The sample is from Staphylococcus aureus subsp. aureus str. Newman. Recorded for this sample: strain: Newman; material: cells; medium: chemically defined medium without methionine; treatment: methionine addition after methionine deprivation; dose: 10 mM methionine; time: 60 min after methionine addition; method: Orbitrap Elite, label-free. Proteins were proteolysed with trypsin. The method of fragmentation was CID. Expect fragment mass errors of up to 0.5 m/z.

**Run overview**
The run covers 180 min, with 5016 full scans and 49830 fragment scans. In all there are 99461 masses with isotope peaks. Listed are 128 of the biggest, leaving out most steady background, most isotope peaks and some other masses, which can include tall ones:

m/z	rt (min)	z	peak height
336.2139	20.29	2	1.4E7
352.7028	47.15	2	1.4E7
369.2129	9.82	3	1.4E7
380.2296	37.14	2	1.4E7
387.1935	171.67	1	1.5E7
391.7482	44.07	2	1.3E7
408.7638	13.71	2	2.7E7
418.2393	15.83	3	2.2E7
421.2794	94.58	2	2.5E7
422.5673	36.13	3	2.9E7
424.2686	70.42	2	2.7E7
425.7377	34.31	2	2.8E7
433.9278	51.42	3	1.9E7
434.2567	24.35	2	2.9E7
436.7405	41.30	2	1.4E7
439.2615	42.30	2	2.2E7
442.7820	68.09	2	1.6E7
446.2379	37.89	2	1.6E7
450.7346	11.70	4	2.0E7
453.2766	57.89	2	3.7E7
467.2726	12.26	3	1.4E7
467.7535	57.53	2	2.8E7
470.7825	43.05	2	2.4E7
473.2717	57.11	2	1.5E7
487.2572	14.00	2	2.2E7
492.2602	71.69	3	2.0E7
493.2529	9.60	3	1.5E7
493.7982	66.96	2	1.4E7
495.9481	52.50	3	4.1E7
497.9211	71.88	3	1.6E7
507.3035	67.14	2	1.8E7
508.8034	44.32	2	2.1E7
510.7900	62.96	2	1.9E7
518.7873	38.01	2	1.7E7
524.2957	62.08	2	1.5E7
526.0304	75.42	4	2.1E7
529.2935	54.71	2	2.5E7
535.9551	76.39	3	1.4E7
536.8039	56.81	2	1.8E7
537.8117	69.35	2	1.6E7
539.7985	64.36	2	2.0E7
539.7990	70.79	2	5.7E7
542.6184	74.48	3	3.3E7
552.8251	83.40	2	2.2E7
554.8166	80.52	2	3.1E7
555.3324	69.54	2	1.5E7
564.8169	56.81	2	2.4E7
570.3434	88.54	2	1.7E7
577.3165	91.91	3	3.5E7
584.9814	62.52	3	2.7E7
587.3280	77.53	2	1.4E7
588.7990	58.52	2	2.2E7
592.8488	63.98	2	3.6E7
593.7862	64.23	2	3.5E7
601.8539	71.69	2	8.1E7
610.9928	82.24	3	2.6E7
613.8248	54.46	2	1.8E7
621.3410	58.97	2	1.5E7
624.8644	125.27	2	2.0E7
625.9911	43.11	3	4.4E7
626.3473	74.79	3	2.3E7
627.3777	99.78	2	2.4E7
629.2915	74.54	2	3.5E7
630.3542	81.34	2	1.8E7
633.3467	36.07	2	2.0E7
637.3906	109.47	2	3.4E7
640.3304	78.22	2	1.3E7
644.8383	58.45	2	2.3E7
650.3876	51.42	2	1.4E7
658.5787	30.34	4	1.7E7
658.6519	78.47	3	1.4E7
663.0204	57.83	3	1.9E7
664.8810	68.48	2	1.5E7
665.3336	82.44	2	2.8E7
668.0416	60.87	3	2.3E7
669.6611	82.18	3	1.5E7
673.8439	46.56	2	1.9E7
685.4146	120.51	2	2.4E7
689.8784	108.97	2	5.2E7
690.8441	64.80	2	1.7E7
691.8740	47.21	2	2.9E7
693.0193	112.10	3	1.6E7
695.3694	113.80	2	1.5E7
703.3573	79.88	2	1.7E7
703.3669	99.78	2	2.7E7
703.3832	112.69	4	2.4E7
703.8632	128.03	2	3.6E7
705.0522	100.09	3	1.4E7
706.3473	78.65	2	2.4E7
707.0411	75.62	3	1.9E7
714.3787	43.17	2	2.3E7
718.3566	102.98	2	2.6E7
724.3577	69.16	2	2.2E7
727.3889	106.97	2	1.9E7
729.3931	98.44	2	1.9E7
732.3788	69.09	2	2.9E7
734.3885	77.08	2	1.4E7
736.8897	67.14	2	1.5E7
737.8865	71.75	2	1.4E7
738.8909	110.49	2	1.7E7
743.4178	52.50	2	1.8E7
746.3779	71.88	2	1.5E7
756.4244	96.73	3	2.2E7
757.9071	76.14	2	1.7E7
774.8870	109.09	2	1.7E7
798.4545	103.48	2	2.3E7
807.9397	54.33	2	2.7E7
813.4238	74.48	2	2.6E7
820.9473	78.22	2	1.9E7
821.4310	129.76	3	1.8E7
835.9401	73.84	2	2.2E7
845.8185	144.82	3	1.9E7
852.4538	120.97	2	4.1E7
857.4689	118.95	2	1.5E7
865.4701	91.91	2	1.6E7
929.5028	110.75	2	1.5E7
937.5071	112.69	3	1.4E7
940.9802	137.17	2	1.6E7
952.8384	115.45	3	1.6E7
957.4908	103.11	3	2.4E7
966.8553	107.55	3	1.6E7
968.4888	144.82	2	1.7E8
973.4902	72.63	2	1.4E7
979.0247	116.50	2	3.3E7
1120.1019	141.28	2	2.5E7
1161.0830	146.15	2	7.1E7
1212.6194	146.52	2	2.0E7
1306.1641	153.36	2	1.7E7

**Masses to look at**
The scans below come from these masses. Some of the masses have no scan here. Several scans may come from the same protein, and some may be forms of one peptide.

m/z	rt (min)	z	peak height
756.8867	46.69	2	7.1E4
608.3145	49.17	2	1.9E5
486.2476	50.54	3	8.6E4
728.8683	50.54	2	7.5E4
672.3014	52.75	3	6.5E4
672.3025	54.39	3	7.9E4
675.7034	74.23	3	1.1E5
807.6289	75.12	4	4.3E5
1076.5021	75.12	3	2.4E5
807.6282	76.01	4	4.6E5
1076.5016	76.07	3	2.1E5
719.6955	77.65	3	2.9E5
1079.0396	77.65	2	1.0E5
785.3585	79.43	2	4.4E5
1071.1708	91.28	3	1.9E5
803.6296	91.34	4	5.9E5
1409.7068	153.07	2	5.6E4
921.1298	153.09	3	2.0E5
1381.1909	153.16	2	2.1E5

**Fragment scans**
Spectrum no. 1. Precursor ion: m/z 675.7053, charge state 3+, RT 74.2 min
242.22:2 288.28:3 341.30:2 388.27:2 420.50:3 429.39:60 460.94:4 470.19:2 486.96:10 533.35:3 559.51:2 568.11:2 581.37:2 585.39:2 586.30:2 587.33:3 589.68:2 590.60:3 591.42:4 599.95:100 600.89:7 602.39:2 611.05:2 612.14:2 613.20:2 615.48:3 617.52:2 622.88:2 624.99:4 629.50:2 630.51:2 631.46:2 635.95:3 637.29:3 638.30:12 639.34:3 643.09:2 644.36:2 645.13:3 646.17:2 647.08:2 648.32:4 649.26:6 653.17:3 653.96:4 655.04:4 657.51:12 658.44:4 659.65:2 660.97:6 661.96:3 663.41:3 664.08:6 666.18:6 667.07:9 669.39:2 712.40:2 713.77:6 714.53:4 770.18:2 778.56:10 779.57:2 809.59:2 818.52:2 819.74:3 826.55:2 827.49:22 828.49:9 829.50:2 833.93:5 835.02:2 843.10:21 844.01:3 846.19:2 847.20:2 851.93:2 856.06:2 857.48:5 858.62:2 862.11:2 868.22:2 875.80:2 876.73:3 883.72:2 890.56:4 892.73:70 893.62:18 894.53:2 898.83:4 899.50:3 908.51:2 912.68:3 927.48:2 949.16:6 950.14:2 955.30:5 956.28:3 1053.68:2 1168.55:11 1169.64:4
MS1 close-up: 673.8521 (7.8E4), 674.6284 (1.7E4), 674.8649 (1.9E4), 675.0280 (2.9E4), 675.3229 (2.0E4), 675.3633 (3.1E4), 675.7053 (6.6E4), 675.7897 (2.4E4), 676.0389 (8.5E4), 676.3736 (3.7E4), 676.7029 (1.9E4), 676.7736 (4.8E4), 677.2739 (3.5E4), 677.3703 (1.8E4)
Peptide call: IKVEELDPEN[Deamidated]NRVILSR (0.98)
Protein: Small ribosomal subunit protein bS1 (rpsA, Q99U14)
Fragment ions:
b2	242.22
y7(2+)	429.39
y8(2+)	486.96
y5	587.33
y10(2+)	599.95
y16(3+)	638.30
y11(2+)	657.51
b6	712.40
y13(2+)	778.56
b7	827.49
b7+i	828.49
y14(2+)	843.10
y7	857.48
y7+i	858.62
y15(2+)	892.73
b10	1168.55
b10+i	1169.64

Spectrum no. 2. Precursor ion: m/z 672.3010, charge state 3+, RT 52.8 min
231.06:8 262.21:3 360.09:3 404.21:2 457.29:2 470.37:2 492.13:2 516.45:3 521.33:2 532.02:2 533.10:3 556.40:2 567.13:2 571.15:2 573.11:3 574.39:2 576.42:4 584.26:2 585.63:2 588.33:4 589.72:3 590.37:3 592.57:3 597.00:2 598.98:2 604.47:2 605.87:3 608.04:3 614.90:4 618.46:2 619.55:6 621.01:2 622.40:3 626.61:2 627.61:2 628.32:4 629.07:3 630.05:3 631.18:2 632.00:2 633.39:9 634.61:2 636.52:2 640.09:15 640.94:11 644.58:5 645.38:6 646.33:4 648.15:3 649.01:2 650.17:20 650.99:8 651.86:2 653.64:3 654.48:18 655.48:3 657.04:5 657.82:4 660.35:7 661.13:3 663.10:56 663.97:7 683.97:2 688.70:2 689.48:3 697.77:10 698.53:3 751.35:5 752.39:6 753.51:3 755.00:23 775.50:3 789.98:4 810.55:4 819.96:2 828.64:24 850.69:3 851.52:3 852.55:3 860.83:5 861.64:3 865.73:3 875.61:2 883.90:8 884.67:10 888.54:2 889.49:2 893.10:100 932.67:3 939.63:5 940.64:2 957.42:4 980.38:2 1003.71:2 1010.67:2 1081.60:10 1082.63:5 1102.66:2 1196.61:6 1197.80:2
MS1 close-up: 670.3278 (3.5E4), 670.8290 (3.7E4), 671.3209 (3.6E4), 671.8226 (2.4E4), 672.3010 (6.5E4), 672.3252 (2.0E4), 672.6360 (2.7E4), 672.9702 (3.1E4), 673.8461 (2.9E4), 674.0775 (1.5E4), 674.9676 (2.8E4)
Peptide call: TEEFNESM[Oxidation]INDIKEGDK (0.99)
Protein: Small ribosomal subunit protein bS1 (rpsA, Q99U14)
Fragment ions:
b2	231.06
y2	262.21
b3	360.09
y5	576.42
y11(2+)	633.39
y12(2+)	697.77
y13(2+)	755.00
y14(2+)	828.64
y15-18(2+)	883.90
y15(2+)	893.10

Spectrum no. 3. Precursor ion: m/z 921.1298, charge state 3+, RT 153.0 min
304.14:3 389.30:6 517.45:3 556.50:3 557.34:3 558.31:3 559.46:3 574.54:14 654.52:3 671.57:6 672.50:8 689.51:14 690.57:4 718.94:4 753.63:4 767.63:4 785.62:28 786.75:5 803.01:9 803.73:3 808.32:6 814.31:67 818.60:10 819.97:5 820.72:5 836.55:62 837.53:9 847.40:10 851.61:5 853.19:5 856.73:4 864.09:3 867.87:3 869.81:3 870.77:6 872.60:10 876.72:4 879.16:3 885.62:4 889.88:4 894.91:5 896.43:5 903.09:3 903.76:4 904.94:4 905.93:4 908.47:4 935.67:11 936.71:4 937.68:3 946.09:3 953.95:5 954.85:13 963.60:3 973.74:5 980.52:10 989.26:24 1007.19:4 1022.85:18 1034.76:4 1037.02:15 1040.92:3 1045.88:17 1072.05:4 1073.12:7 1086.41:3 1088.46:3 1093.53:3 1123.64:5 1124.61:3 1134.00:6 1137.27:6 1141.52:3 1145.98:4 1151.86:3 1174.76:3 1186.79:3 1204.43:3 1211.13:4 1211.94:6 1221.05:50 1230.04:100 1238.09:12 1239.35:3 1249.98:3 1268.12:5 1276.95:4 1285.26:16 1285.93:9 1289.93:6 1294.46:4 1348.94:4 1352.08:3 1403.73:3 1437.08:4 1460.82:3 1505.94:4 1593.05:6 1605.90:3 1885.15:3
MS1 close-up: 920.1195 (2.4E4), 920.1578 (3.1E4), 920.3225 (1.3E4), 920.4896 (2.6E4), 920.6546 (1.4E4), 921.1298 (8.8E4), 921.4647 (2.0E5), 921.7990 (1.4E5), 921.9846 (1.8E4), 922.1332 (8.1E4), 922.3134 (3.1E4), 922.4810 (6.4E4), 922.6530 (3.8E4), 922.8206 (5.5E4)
Peptide call: GFVPASLISTDFIEDFSVFDGQTIR (0.99)
Protein: Small ribosomal subunit protein bS1 (rpsA, Q99U14)
Fragment ions:
y3	389.30
y4	517.45
y5-18	556.50
b6	559.46
y5	574.54
b7-18	654.52
y6-18	671.57
y6	689.51
y6+i	690.57
b8-18	767.63
b8	785.62
b8+i	786.75
y7-18	818.60
y7	836.55
b16(2+)	870.77
b9	872.60
y8	935.67
y8+i	936.71
b18-18(2+)	954.85
b18(2+)	963.60
b10	973.74
y17(2+)	989.26
y9	1022.85
y18(2+)	1045.88
y22-18(2+)	1221.05
y22(2+)	1230.04
b23(2+)	1238.09
b24-18(2+)	1285.26
b24(2+)	1294.46
b13	1348.94
b15	1593.05

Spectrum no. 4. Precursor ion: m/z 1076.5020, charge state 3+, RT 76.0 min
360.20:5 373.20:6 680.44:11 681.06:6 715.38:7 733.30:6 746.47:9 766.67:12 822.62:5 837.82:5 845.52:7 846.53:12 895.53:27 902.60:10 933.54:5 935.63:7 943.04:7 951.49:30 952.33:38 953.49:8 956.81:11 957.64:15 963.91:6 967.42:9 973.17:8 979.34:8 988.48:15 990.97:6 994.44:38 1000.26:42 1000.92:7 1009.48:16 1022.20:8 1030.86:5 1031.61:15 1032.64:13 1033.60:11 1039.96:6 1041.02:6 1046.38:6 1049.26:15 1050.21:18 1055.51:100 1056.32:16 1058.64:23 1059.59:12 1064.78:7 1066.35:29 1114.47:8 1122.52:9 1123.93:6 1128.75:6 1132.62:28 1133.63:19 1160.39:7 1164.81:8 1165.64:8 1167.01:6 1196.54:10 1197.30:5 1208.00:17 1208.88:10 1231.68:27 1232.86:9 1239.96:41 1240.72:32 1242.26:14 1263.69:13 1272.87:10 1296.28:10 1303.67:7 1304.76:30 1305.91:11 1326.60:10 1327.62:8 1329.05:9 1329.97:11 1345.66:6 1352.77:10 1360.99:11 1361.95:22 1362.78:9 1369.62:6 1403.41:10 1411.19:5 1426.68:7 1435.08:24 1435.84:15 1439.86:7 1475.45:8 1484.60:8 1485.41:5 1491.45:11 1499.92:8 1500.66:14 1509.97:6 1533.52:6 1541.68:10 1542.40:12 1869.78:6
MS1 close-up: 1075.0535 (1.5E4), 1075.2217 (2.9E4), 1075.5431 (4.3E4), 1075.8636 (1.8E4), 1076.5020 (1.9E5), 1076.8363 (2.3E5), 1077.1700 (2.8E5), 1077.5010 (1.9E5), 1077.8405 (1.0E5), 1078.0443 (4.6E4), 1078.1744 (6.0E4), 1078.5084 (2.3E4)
Compared with scan 2, the neutral mass is about 1212.60 Da heavier. Recurring here: that scan's b3. Shifted by that mass, divided by the ion's charge: scan 2's y11(2+) to 1239.96 (y22(2+) here), y14(2+) to 1435.08 (y25(2+) here).
Peptide call: TEEFNESM[Oxidation]INDIKEGDKVTGEVQQVEDK (0.99)
Protein: Small ribosomal subunit protein bS1 (rpsA, Q99U14)
Fragment ions:
b3	360.20
y3-18	373.20
y12(2+)	680.44
y6	746.47
y14(2+)	766.67
y7	845.52
y17(2+)	951.49
b8-17	967.42
y26(3+) or y18-18(2+)	1000.26
y18(2+)	1009.48
y9	1031.61
y19(2+)	1066.35
y20(2+)	1122.52
y10	1132.62
y10+i	1133.63
y21(2+)	1196.54
y11	1231.68
y11+i	1232.86
y22(2+)	1239.96
b11	1326.60
b11+i	1327.62
b24(2+)	1369.62
y25(2+)	1435.08
b12	1439.86
b27(2+)	1541.68

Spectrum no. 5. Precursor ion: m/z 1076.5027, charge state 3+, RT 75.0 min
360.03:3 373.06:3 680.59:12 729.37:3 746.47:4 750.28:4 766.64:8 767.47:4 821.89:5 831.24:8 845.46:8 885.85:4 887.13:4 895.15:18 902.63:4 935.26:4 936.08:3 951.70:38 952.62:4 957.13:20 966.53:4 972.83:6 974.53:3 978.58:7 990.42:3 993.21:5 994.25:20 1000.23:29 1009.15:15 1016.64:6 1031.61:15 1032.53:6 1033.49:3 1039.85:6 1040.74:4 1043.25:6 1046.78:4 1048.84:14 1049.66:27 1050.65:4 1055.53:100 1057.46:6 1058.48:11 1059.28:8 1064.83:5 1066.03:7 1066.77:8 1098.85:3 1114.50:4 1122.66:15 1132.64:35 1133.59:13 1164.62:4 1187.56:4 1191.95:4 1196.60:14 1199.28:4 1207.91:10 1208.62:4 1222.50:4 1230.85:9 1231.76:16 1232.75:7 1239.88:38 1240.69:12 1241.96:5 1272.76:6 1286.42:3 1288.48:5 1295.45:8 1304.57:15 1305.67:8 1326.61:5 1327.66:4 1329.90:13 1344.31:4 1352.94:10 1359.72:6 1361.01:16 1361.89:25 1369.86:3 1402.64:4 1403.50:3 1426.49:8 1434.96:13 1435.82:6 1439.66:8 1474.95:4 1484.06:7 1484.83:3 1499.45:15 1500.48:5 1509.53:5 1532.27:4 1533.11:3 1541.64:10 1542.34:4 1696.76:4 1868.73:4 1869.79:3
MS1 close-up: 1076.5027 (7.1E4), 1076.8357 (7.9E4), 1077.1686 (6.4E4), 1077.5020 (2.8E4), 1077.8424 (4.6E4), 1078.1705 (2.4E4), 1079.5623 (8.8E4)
The same precursor as scan 4. The peaks in common include scan 4's y12(2+), y14(2+), y17(2+), y18(2+), y19(2+), y20(2+), y22(2+) and y25(2+).
Peptide call: TEEFNESM[Oxidation]INDIKEGDKVTGEVQQVEDK (0.99)
Protein: Small ribosomal subunit protein bS1 (rpsA, Q99U14)
Fragment ions:
y12(2+)	680.59
y6	746.47
b6	750.28
y14(2+)	766.64
y15(2+)	831.24
y7	845.46
y16(2+)	895.15
y17(2+)	951.70
y25(3+)	957.13
b8-18	966.53
y8	974.53
y26(3+) or y18-18(2+)	1000.23
y18(2+)	1009.15
y9	1031.61
y9+i	1032.53
b18(2+)	1048.84
y19(2+)	1066.03
y20(2+)	1122.66
y10	1132.64
y10+i	1133.59
y22-18(2+)	1230.85
y11	1231.76
y11+i	1232.75
y22(2+)	1239.88
y23-18(2+)	1295.45
y23(2+)	1304.57
b11	1326.61
b11+i	1327.66
y12	1359.72
b24-18(2+) or y24(2+)	1361.01
b24(2+)	1369.86
y25(2+)	1434.96
b12	1439.66
y26(2+)	1499.45
b27(2+)	1541.64
b14	1696.76
b16	1868.73
b16+i	1869.79

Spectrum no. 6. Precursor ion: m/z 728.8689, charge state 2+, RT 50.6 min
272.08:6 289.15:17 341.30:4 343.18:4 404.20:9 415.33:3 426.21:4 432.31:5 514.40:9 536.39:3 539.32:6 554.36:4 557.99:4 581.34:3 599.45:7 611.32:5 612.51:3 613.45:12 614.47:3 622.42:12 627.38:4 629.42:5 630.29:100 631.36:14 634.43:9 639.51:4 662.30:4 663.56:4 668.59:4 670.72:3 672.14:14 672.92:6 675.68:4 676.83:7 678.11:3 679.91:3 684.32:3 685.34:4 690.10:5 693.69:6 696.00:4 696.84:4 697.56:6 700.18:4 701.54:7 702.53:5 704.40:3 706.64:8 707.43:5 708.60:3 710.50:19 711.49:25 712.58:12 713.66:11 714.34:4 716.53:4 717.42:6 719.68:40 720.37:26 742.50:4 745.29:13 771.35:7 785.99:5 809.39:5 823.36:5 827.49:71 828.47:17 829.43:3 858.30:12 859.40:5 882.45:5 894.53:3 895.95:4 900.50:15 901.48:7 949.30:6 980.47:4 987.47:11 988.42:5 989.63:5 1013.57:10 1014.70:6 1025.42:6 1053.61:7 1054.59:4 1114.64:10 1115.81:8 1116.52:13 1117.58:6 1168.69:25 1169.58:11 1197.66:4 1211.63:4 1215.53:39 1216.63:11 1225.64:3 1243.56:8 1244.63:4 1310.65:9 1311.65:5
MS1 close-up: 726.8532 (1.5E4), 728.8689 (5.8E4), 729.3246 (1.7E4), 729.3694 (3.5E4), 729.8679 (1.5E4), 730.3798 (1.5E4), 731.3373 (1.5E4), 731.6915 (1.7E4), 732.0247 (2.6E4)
Compared with scan 1, the neutral mass is about 568.37 Da lighter. Recurring here: that scan's b7 and b10. Moved by the same mass: scan 1's y7 to 289.15 (y2 here).
Peptide call: IKVEELDPEN[Deamidated]NR (0.98)
Protein: Small ribosomal subunit protein bS1 (rpsA, Q99U14)
Fragment ions:
y2	289.15
b3	341.30
y3	404.20
b5-18	581.34
b5	599.45
y5	630.29
y5+i	631.36
p-18(2+)	719.68
y6	745.29
b7-18	809.39
b7	827.49
b7+i	828.47
y7	858.30
y7+i	859.40
y8	987.47
y8+i	988.42
b9	1053.61
b9+i	1054.59
y9	1116.52
y9+i	1117.58
b10	1168.69
b10+i	1169.58
y10-18	1197.66
y10	1215.53
y10+i	1216.63

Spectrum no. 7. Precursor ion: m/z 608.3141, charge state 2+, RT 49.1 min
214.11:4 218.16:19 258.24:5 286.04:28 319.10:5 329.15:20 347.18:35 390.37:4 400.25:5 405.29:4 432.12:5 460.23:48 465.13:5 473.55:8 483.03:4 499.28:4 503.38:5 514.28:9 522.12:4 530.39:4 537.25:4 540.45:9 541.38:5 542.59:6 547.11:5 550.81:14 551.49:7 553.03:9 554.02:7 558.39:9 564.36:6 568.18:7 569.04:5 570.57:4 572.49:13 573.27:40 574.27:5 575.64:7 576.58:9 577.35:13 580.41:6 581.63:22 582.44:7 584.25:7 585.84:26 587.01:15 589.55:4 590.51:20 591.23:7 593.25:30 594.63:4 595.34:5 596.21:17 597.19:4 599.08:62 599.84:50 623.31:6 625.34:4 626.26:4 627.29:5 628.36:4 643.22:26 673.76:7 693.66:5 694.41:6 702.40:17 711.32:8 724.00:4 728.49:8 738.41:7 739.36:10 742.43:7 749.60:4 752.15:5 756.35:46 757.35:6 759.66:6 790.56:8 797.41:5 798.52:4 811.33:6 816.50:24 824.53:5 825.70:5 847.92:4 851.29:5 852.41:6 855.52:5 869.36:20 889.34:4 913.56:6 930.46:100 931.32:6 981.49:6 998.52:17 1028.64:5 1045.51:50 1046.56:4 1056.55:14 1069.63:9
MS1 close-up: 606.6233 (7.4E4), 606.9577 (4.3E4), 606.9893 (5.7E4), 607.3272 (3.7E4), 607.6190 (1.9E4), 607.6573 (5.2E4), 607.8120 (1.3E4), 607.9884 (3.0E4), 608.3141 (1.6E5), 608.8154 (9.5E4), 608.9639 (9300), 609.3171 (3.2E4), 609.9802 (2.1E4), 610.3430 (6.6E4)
Peptide call: [Carbamidomethyl]-LDNNEIIEAK (0.70)
Protein: Small ribosomal subunit protein bS1 (rpsA, Q99U14), if the peptide is right
Fragment ions:
y2	218.16
b2	286.04
y3-18	329.15
y3	347.18
b3	400.25
y4	460.23
b4	514.28
y5	573.27
y5+i	574.27
p-18(2+)	599.08
b5-17	626.26
b5	643.22
y6	702.40
b6-18	738.41
b6-17	739.36
b6	756.35
b6+i	757.35
y7	816.50
b7-17	852.41
b7	869.36
y8	930.46
y8+i	931.32
b8-17	981.49
b8	998.52
y9	1045.51
y9+i	1046.56
b9	1069.63

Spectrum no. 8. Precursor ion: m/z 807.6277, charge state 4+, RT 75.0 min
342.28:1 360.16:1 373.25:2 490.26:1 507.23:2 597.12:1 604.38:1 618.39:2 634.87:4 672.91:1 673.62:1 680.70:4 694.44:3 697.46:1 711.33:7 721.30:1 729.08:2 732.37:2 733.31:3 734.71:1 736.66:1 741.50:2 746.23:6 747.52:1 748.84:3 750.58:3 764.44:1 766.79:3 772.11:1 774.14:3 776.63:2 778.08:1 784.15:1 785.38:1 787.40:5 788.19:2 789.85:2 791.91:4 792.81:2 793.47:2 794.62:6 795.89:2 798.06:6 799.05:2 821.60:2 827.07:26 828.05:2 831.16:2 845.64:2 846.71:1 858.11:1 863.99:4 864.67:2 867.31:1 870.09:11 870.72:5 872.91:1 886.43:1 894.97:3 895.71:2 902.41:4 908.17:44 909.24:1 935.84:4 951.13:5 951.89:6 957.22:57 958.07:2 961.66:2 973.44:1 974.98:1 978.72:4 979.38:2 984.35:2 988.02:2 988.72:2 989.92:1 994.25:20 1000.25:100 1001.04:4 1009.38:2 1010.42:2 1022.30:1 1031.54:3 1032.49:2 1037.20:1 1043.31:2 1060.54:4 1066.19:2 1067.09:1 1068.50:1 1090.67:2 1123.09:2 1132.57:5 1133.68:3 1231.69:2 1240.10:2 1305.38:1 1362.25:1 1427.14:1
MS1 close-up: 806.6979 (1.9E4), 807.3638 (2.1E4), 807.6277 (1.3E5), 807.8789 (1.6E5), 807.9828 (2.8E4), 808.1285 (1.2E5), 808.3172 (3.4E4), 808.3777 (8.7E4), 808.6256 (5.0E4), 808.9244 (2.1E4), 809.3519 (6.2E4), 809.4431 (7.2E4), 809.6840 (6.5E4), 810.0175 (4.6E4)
The same neutral mass as scan 4, in a different charge state. Shared peaks include that scan's y6, y9, y10, y11 and y19(2+).
Peptide call: TEEFNESM[Oxidation]INDIKEGDKVTGEVQQVEDK (0.99)
Protein: Small ribosomal subunit protein bS1 (rpsA, Q99U14)
Fragment ions:
b4	507.23
y5	618.39
b6-18	732.37
y6	746.23
y22(3+)	827.07
y23(3+)	870.09
y16(2+)	894.97
y24(3+)	908.17
y25(3+)	957.22
y26-18(3+) or y26-17(3+)	994.25
y26(3+) or y18-18(2+)	1000.25
y9	1031.54
y9+i	1032.49
y19(2+)	1066.19
y10	1132.57
y10+i	1133.68
y11	1231.69

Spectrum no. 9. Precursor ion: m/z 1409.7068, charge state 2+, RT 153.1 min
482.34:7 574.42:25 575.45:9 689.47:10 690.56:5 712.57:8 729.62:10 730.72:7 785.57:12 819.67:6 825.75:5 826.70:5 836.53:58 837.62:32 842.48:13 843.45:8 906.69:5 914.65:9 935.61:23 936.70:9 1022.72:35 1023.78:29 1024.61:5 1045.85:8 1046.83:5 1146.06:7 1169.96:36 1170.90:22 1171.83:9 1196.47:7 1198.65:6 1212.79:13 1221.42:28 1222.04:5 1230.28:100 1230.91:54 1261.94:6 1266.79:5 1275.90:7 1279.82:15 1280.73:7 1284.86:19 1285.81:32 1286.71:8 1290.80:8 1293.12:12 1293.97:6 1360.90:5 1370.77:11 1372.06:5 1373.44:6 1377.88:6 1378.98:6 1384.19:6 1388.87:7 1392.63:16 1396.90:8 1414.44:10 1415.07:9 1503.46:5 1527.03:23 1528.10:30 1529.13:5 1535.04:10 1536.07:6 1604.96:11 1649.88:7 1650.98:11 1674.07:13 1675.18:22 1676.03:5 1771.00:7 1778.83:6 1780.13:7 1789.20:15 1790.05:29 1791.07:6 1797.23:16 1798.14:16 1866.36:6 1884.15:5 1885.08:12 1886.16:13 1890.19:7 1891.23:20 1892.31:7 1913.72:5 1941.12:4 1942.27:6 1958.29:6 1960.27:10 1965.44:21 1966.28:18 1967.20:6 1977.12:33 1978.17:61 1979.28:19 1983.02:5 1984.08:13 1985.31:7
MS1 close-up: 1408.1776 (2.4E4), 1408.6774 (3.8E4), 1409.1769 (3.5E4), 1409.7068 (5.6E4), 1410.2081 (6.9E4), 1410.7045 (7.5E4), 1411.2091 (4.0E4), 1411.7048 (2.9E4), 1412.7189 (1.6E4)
Relative to scan 3, the neutral mass is about 57.03 Da heavier. The peaks in common include scan 3's y5, y6, y7, y8, y9 and y18(2+). Moved by the same mass: that scan's b8 to 842.48, b15 to 1649.88.
Peptide call: [Carbamidomethyl]-GFVPASLISTDFIEDFSVFDGQTIR (0.60)
Protein: Small ribosomal subunit protein bS1 (rpsA, Q99U14), if the peptide is right
Fragment ions:
y5	574.42
y5+i	575.45
y6	689.47
y6+i	690.56
b7	729.62
y7-17	819.67
y7	836.53
y7+i	837.62
b8	842.48
b8+i	843.45
y8	935.61
y8+i	936.70
y9	1022.72
y9+i	1023.78
y18(2+)	1045.85
y10	1169.96
y10+i	1170.90
y11-18	1266.79
y11	1284.86
a13	1377.88
y12-17	1396.90
y13	1527.03
b14	1535.04
b14+i	1536.07
b15	1649.88
y14	1674.07
y15-18	1771.00
y15	1789.20
b16	1797.23
b16+i	1798.14
b17	1884.15
y16	1890.19
y17	1977.12
b18	1983.02

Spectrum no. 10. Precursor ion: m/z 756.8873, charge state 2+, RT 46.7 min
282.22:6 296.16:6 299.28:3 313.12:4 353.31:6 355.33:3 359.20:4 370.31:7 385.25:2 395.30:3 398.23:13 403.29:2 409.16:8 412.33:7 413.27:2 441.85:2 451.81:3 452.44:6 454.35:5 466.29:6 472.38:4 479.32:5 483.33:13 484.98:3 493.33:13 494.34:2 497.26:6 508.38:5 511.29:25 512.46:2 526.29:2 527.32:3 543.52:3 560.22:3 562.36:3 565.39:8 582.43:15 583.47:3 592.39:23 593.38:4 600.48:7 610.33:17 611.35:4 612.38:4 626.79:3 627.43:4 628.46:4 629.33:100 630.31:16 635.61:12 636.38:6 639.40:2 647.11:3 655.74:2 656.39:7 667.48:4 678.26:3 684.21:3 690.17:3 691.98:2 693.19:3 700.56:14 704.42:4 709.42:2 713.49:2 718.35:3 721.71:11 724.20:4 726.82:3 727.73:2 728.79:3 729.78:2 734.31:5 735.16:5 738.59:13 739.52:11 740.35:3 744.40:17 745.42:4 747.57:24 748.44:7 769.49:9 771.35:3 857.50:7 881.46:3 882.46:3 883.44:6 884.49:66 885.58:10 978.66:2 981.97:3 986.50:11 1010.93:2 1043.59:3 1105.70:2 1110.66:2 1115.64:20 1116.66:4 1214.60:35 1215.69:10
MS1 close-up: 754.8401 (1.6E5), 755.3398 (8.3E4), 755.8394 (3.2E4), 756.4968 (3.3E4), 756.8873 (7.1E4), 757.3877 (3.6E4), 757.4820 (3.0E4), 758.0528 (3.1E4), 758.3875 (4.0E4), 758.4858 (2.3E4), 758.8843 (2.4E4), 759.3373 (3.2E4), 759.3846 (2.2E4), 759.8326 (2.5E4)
Peptide call: IK[Carbamidomethyl]VEELDPENNR (0.40) / [Carbamidomethyl]-IKVEELDPENNR (0.30)
The fragments leave the site open.
Protein: Small ribosomal subunit protein bS1 (rpsA, Q99U14), if the peptide is right
Fragment ions under the best match:
b2-17	282.22
b2	299.28
a3	370.31
b3	398.23
y3	403.29
b4	527.32
y5	629.33
y5+i	630.31
b5-17	639.40
b5	656.39
y11(2+)	700.56
y6	744.40
y6+i	745.42
b6	769.49
y7	857.50
b7	884.49
b7+i	885.58
y8	986.50
b9	1110.66
y9	1115.64
y9+i	1116.66
y10	1214.60
y10+i	1215.69

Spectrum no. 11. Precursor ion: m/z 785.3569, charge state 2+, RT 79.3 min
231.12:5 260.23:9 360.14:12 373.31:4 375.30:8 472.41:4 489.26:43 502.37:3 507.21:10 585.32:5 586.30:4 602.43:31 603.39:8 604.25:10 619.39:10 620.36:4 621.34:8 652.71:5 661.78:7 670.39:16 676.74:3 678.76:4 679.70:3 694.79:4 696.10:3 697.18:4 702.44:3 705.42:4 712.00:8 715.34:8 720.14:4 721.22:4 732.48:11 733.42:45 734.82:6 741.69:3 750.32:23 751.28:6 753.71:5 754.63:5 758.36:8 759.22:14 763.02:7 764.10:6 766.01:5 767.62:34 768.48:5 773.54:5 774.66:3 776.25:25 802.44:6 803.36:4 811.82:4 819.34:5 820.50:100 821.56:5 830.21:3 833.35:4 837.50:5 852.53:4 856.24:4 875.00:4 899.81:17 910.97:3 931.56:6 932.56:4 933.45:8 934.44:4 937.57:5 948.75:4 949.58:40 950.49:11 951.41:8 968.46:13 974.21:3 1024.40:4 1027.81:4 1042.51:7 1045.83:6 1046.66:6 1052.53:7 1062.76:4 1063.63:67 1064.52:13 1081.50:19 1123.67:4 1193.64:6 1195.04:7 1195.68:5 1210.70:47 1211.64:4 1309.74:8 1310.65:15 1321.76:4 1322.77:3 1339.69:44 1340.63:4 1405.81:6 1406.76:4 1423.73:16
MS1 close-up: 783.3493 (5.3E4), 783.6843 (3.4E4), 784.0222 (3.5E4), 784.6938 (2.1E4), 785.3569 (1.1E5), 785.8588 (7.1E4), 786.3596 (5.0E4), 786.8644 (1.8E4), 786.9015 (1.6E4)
Relative to scan 2, this peptide measures about 445.18 Da lighter. The peaks in common include that scan's b2 and b3. Shifted by that mass, divided by the ion's charge: that scan's y15(2+) to 670.39 (y11(2+) here).
Peptide call: TEEFNESMINDIK (0.99)
Protein: Small ribosomal subunit protein bS1 (rpsA, Q99U14)
Fragment ions:
b2	231.12
y2	260.23
b3	360.14
y3	375.30
y4-17	472.41
y4 or b4-18	489.26
b4	507.21
y5	602.43
b5-17	604.25
b5	621.34
y11(2+)	670.39
b6-18	732.48
y6	733.42
b6	750.32
b6+i	751.28
p-18(2+)	776.25
y7-18	802.44
y7-18+i	803.36
b7-18	819.34
y7	820.50
y7+i	821.56
b7	837.50
y8-18	931.56
y8	949.58
y8+i	950.49
b8	968.46
y9	1063.63
b9	1081.50
y10-17	1193.64
b10	1195.68
y10	1210.70
y10+i	1211.64
b11	1310.65
y11-18	1321.76
y11-18+i	1322.77
y11	1339.69
y11+i	1340.63
b12	1423.73

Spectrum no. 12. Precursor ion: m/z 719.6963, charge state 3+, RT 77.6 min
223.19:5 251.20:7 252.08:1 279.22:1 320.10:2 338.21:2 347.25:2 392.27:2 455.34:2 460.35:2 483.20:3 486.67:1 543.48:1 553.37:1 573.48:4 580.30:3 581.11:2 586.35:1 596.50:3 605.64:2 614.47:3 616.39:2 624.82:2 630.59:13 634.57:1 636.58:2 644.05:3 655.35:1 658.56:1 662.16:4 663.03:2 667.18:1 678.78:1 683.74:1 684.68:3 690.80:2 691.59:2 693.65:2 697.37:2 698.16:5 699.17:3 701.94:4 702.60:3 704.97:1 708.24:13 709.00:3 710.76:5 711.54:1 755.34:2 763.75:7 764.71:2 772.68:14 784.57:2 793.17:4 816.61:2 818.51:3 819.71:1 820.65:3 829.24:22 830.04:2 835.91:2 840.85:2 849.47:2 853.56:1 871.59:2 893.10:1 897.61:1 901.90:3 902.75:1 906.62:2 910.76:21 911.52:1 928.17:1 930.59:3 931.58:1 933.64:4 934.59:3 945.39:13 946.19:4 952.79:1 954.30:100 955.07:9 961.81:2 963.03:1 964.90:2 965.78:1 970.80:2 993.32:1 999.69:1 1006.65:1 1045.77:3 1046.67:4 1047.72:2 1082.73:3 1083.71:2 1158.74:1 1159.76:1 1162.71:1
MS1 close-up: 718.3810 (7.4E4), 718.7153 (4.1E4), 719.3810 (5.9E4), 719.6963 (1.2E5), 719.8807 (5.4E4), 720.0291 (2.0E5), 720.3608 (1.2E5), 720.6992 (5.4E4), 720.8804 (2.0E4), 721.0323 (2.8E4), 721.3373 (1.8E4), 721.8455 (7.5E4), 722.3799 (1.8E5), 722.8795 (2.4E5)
Peptide call: SYSYLQEKLDNNEIIEAK (0.99)
Protein: Small ribosomal subunit protein bS1 (rpsA, Q99U14)
Fragment ions:
a2	223.19
b2	251.20
y4	460.35
b4-18	483.20
y5	573.48
y16-18(3+)	630.59
y11(2+)	644.05
y6	702.60
y12(2+)	708.24
y13(2+)	772.68
b13(2+)	793.17
y7	816.61
y14(2+)	829.24
y15(2+)	910.76
y8	930.59
y8+i	931.58
y16-18(2+) or y16-17(2+)	945.39
y16(2+)	954.30
b16(2+)	970.80
y9	1045.77

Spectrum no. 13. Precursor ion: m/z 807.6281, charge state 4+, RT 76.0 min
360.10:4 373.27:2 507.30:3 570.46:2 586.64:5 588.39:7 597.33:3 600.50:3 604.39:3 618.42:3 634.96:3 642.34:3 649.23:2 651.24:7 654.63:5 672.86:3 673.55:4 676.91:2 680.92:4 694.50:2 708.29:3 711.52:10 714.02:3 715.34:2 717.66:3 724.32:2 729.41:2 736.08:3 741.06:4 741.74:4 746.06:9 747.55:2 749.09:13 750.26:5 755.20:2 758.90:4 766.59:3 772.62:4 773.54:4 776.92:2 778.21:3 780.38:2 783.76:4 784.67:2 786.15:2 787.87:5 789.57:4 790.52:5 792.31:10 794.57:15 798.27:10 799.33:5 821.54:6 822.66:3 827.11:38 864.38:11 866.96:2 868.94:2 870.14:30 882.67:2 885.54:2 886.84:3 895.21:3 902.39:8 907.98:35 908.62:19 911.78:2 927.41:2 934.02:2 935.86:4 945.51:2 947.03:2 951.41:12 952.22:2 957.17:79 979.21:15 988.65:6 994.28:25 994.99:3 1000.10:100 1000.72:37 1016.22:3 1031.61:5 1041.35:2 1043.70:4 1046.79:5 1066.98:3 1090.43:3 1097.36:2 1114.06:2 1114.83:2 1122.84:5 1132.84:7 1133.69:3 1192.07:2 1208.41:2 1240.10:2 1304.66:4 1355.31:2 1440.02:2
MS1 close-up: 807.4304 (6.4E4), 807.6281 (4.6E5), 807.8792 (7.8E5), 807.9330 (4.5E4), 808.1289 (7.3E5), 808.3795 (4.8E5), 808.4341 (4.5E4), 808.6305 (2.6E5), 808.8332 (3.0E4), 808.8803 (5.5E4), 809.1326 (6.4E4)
The same neutral mass as scan 4, at another charge and at about the same time. The peaks in common include scan 4's b3, y9, y14(2+) and y20(2+).
Peptide call: TEEFNESM[Oxidation]INDIKEGDKVTGEVQQVEDK (0.99)
Protein: Small ribosomal subunit protein bS1 (rpsA, Q99U14)
Fragment ions:
b3	360.10
y3-18	373.27
b4	507.30
y5	618.42
y19(3+) or b12-18(2+)	711.52
y20(3+)	749.09
y14(2+)	766.59
y22(3+)	827.11
y23(3+)	870.14
y16(2+)	895.21
y24(3+)	907.98
y17(2+) or y25-17(3+)	951.41
y25(3+)	957.17
y26-18(3+) or y26-17(3+)	994.28
y26(3+)	1000.10
y9	1031.61
y20(2+)	1122.84

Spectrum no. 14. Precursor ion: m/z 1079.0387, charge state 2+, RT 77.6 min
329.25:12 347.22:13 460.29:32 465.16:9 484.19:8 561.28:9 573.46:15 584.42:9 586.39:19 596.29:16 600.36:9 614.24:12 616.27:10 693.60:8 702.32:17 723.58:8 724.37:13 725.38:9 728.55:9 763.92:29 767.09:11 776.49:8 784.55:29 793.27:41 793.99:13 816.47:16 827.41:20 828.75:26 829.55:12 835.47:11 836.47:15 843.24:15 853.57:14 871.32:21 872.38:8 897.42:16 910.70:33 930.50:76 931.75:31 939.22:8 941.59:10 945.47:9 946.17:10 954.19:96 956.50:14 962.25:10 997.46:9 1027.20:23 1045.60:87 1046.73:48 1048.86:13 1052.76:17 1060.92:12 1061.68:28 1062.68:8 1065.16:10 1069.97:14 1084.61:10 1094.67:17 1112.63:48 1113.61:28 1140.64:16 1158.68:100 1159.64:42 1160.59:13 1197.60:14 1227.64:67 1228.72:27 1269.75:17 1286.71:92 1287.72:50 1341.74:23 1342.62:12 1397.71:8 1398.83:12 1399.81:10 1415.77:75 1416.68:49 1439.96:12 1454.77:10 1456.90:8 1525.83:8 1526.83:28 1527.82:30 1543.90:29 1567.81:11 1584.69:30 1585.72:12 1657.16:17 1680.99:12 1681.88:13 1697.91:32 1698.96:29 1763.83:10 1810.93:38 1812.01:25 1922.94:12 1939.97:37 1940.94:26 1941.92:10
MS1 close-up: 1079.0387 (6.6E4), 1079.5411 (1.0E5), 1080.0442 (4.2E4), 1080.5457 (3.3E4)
The same neutral mass as scan 12, at another charge and at about the same time. Shared peaks include that scan's y4, y5, y6, y7, y8, y9, y15(2+) and y16(2+).
Peptide call: SYSYLQEKLDNNEIIEAK (0.99)
Protein: Small ribosomal subunit protein bS1 (rpsA, Q99U14)
Fragment ions:
y3-18	329.25
y3	347.22
y4	460.29
y5	573.46
a5	586.39
b5-18	596.29
b5	614.24
y6	702.32
b6-18	724.37
b12(2+)	728.55
y7	816.47
b7	871.32
b7+i	872.38
y15(2+)	910.70
y8	930.50
y16(2+)	954.19
y9	1045.60
y9+i	1046.73
p-18(2+)	1069.97
a9	1084.61
b9-18	1094.67
b9	1112.63
b9+i	1113.61
y10-18	1140.64
y10	1158.68
y10+i	1159.64
b10	1227.64
b10+i	1228.72
y11-17	1269.75
y11	1286.71
y11+i	1287.72
b11	1341.74
b11+i	1342.62
y12	1415.77
y12+i	1416.68
y13-18	1525.83
y13-17	1526.83
y13-17+i	1527.82
y13	1543.90
b13-17	1567.81
b13	1584.69
b13+i	1585.72
b14	1697.91
b14+i	1698.96
b15	1810.93
b15+i	1812.01
b16-17	1922.94
b16	1939.97
b16+i	1940.94

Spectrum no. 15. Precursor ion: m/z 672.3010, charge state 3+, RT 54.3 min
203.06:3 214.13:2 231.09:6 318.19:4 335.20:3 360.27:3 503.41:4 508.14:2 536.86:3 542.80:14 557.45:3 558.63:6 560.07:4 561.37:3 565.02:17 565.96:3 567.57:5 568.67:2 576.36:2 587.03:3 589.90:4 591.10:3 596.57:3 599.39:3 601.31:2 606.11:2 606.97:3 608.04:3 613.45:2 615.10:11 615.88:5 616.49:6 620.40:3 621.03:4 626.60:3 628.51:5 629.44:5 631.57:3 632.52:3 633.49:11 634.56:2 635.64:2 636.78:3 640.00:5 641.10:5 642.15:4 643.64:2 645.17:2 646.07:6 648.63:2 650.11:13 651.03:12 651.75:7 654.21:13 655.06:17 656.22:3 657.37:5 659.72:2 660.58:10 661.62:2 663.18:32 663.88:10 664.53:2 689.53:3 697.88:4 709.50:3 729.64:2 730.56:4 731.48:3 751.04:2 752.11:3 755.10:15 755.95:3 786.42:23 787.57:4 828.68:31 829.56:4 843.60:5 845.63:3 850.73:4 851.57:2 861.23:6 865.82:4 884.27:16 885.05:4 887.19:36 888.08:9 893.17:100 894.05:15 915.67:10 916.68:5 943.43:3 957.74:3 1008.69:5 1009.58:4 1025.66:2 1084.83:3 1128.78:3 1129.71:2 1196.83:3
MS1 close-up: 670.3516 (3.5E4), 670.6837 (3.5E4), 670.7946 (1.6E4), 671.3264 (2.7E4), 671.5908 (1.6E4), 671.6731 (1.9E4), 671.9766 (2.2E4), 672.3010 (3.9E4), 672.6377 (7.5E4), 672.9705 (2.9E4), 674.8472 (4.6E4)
The same precursor as scan 2, but 2 min later. Shared peaks include scan 2's b2, b3, y5, y11(2+), y13(2+), y14(2+) and y15(2+).
Peptide call: TEEFNESM[Oxidation]INDIKEGDK (0.99)
Protein: Small ribosomal subunit protein bS1 (rpsA, Q99U14)
Fragment ions:
a2	203.06
b2	231.09
b3	360.27
y5	576.36
y11(2+)	633.49
b11-18(2+)	655.06
b11(2+)	663.88
y13(2+)	755.10
y7-18	786.42
y7-18+i	787.57
y14(2+)	828.68
y15-18(2+) or y15-17(2+)	884.27
y15(2+)	893.17

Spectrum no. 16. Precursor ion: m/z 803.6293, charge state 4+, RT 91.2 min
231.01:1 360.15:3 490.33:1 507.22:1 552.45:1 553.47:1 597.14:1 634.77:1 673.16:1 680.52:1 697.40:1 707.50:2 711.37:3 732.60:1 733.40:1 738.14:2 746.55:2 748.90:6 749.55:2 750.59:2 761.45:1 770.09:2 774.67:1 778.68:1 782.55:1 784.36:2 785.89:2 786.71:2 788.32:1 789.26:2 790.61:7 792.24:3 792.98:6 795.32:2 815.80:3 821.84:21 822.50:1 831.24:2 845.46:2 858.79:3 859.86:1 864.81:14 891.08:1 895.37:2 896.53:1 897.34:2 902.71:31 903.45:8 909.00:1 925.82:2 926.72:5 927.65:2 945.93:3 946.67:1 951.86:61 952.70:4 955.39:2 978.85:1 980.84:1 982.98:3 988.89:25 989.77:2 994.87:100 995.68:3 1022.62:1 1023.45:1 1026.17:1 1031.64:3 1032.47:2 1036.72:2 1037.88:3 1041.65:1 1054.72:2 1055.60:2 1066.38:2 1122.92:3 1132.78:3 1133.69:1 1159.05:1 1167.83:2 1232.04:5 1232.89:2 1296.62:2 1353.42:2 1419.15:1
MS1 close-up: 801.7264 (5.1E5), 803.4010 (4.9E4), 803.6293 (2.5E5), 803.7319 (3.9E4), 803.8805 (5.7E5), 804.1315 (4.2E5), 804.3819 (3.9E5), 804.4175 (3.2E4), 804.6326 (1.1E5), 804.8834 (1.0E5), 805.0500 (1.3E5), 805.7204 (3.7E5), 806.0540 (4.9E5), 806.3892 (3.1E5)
Relative to scan 8, the neutral mass is about 15.99 Da lighter. Shared peaks include that scan's y10 and y19(2+). Moved by the same mass, divided by the ion's charge: scan 8's y22(3+) to 821.84, y23(3+) to 864.81, y24(3+) to 902.71.
Peptide call: TEEFNESMINDIKEGDKVTGEVQQVEDK (0.99)
Protein: Small ribosomal subunit protein bS1 (rpsA, Q99U14)
Fragment ions:
b3	360.15
y19(3+)	711.37
y22(3+)	821.84
y23(3+)	864.81
y24(3+)	902.71
y17(2+) or y25(3+)	951.86
y26-18(3+)	988.89
y26(3+)	994.87
y27(3+)	1037.88
y19(2+)	1066.38
y20(2+)	1122.92
y10	1132.78
y10+i	1133.69
y23(2+)	1296.62

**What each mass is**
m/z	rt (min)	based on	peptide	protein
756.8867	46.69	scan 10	IK[Carbamidomethyl]VEELDPENNR (only a guess)	rpsA, if the peptide is right
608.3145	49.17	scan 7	[Carbamidomethyl]-LDNNEIIEAK (uncertain)	rpsA, if the peptide is right
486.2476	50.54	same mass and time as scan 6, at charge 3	IKVEELDPEN[Deamidated]NR	rpsA
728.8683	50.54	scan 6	IKVEELDPEN[Deamidated]NR	rpsA
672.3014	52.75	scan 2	TEEFNESM[Oxidation]INDIKEGDK	rpsA
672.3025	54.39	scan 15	TEEFNESM[Oxidation]INDIKEGDK	rpsA
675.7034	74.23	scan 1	IKVEELDPEN[Deamidated]NRVILSR	rpsA
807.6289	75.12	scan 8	TEEFNESM[Oxidation]INDIKEGDKVTGEVQQVEDK	rpsA
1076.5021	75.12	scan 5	TEEFNESM[Oxidation]INDIKEGDKVTGEVQQVEDK	rpsA
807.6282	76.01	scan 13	TEEFNESM[Oxidation]INDIKEGDKVTGEVQQVEDK	rpsA
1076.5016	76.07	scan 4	TEEFNESM[Oxidation]INDIKEGDKVTGEVQQVEDK	rpsA
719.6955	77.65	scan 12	SYSYLQEKLDNNEIIEAK	rpsA
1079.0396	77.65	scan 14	SYSYLQEKLDNNEIIEAK	rpsA
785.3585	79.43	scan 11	TEEFNESMINDIK	rpsA
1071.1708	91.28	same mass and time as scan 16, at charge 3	TEEFNESMINDIKEGDKVTGEVQQVEDK	rpsA
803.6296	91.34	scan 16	TEEFNESMINDIKEGDKVTGEVQQVEDK	rpsA
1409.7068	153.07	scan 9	[Carbamidomethyl]-GFVPASLISTDFIEDFSVFDGQTIR (uncertain)	rpsA, if the peptide is right
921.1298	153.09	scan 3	GFVPASLISTDFIEDFSVFDGQTIR	rpsA
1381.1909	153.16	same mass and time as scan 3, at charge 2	GFVPASLISTDFIEDFSVFDGQTIR	rpsA

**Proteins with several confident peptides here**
- Scans 1, 2, 3, 4, 5, 6, 8, 11, 12, 13, 14, 15 and 16: 7 peptides of Small ribosomal subunit protein bS1 (rpsA, Q99U14). These scans cover residues 2-29, 97-114 and 131-172 of its 391 residues. Scans 7, 9 and 10 may belong here too.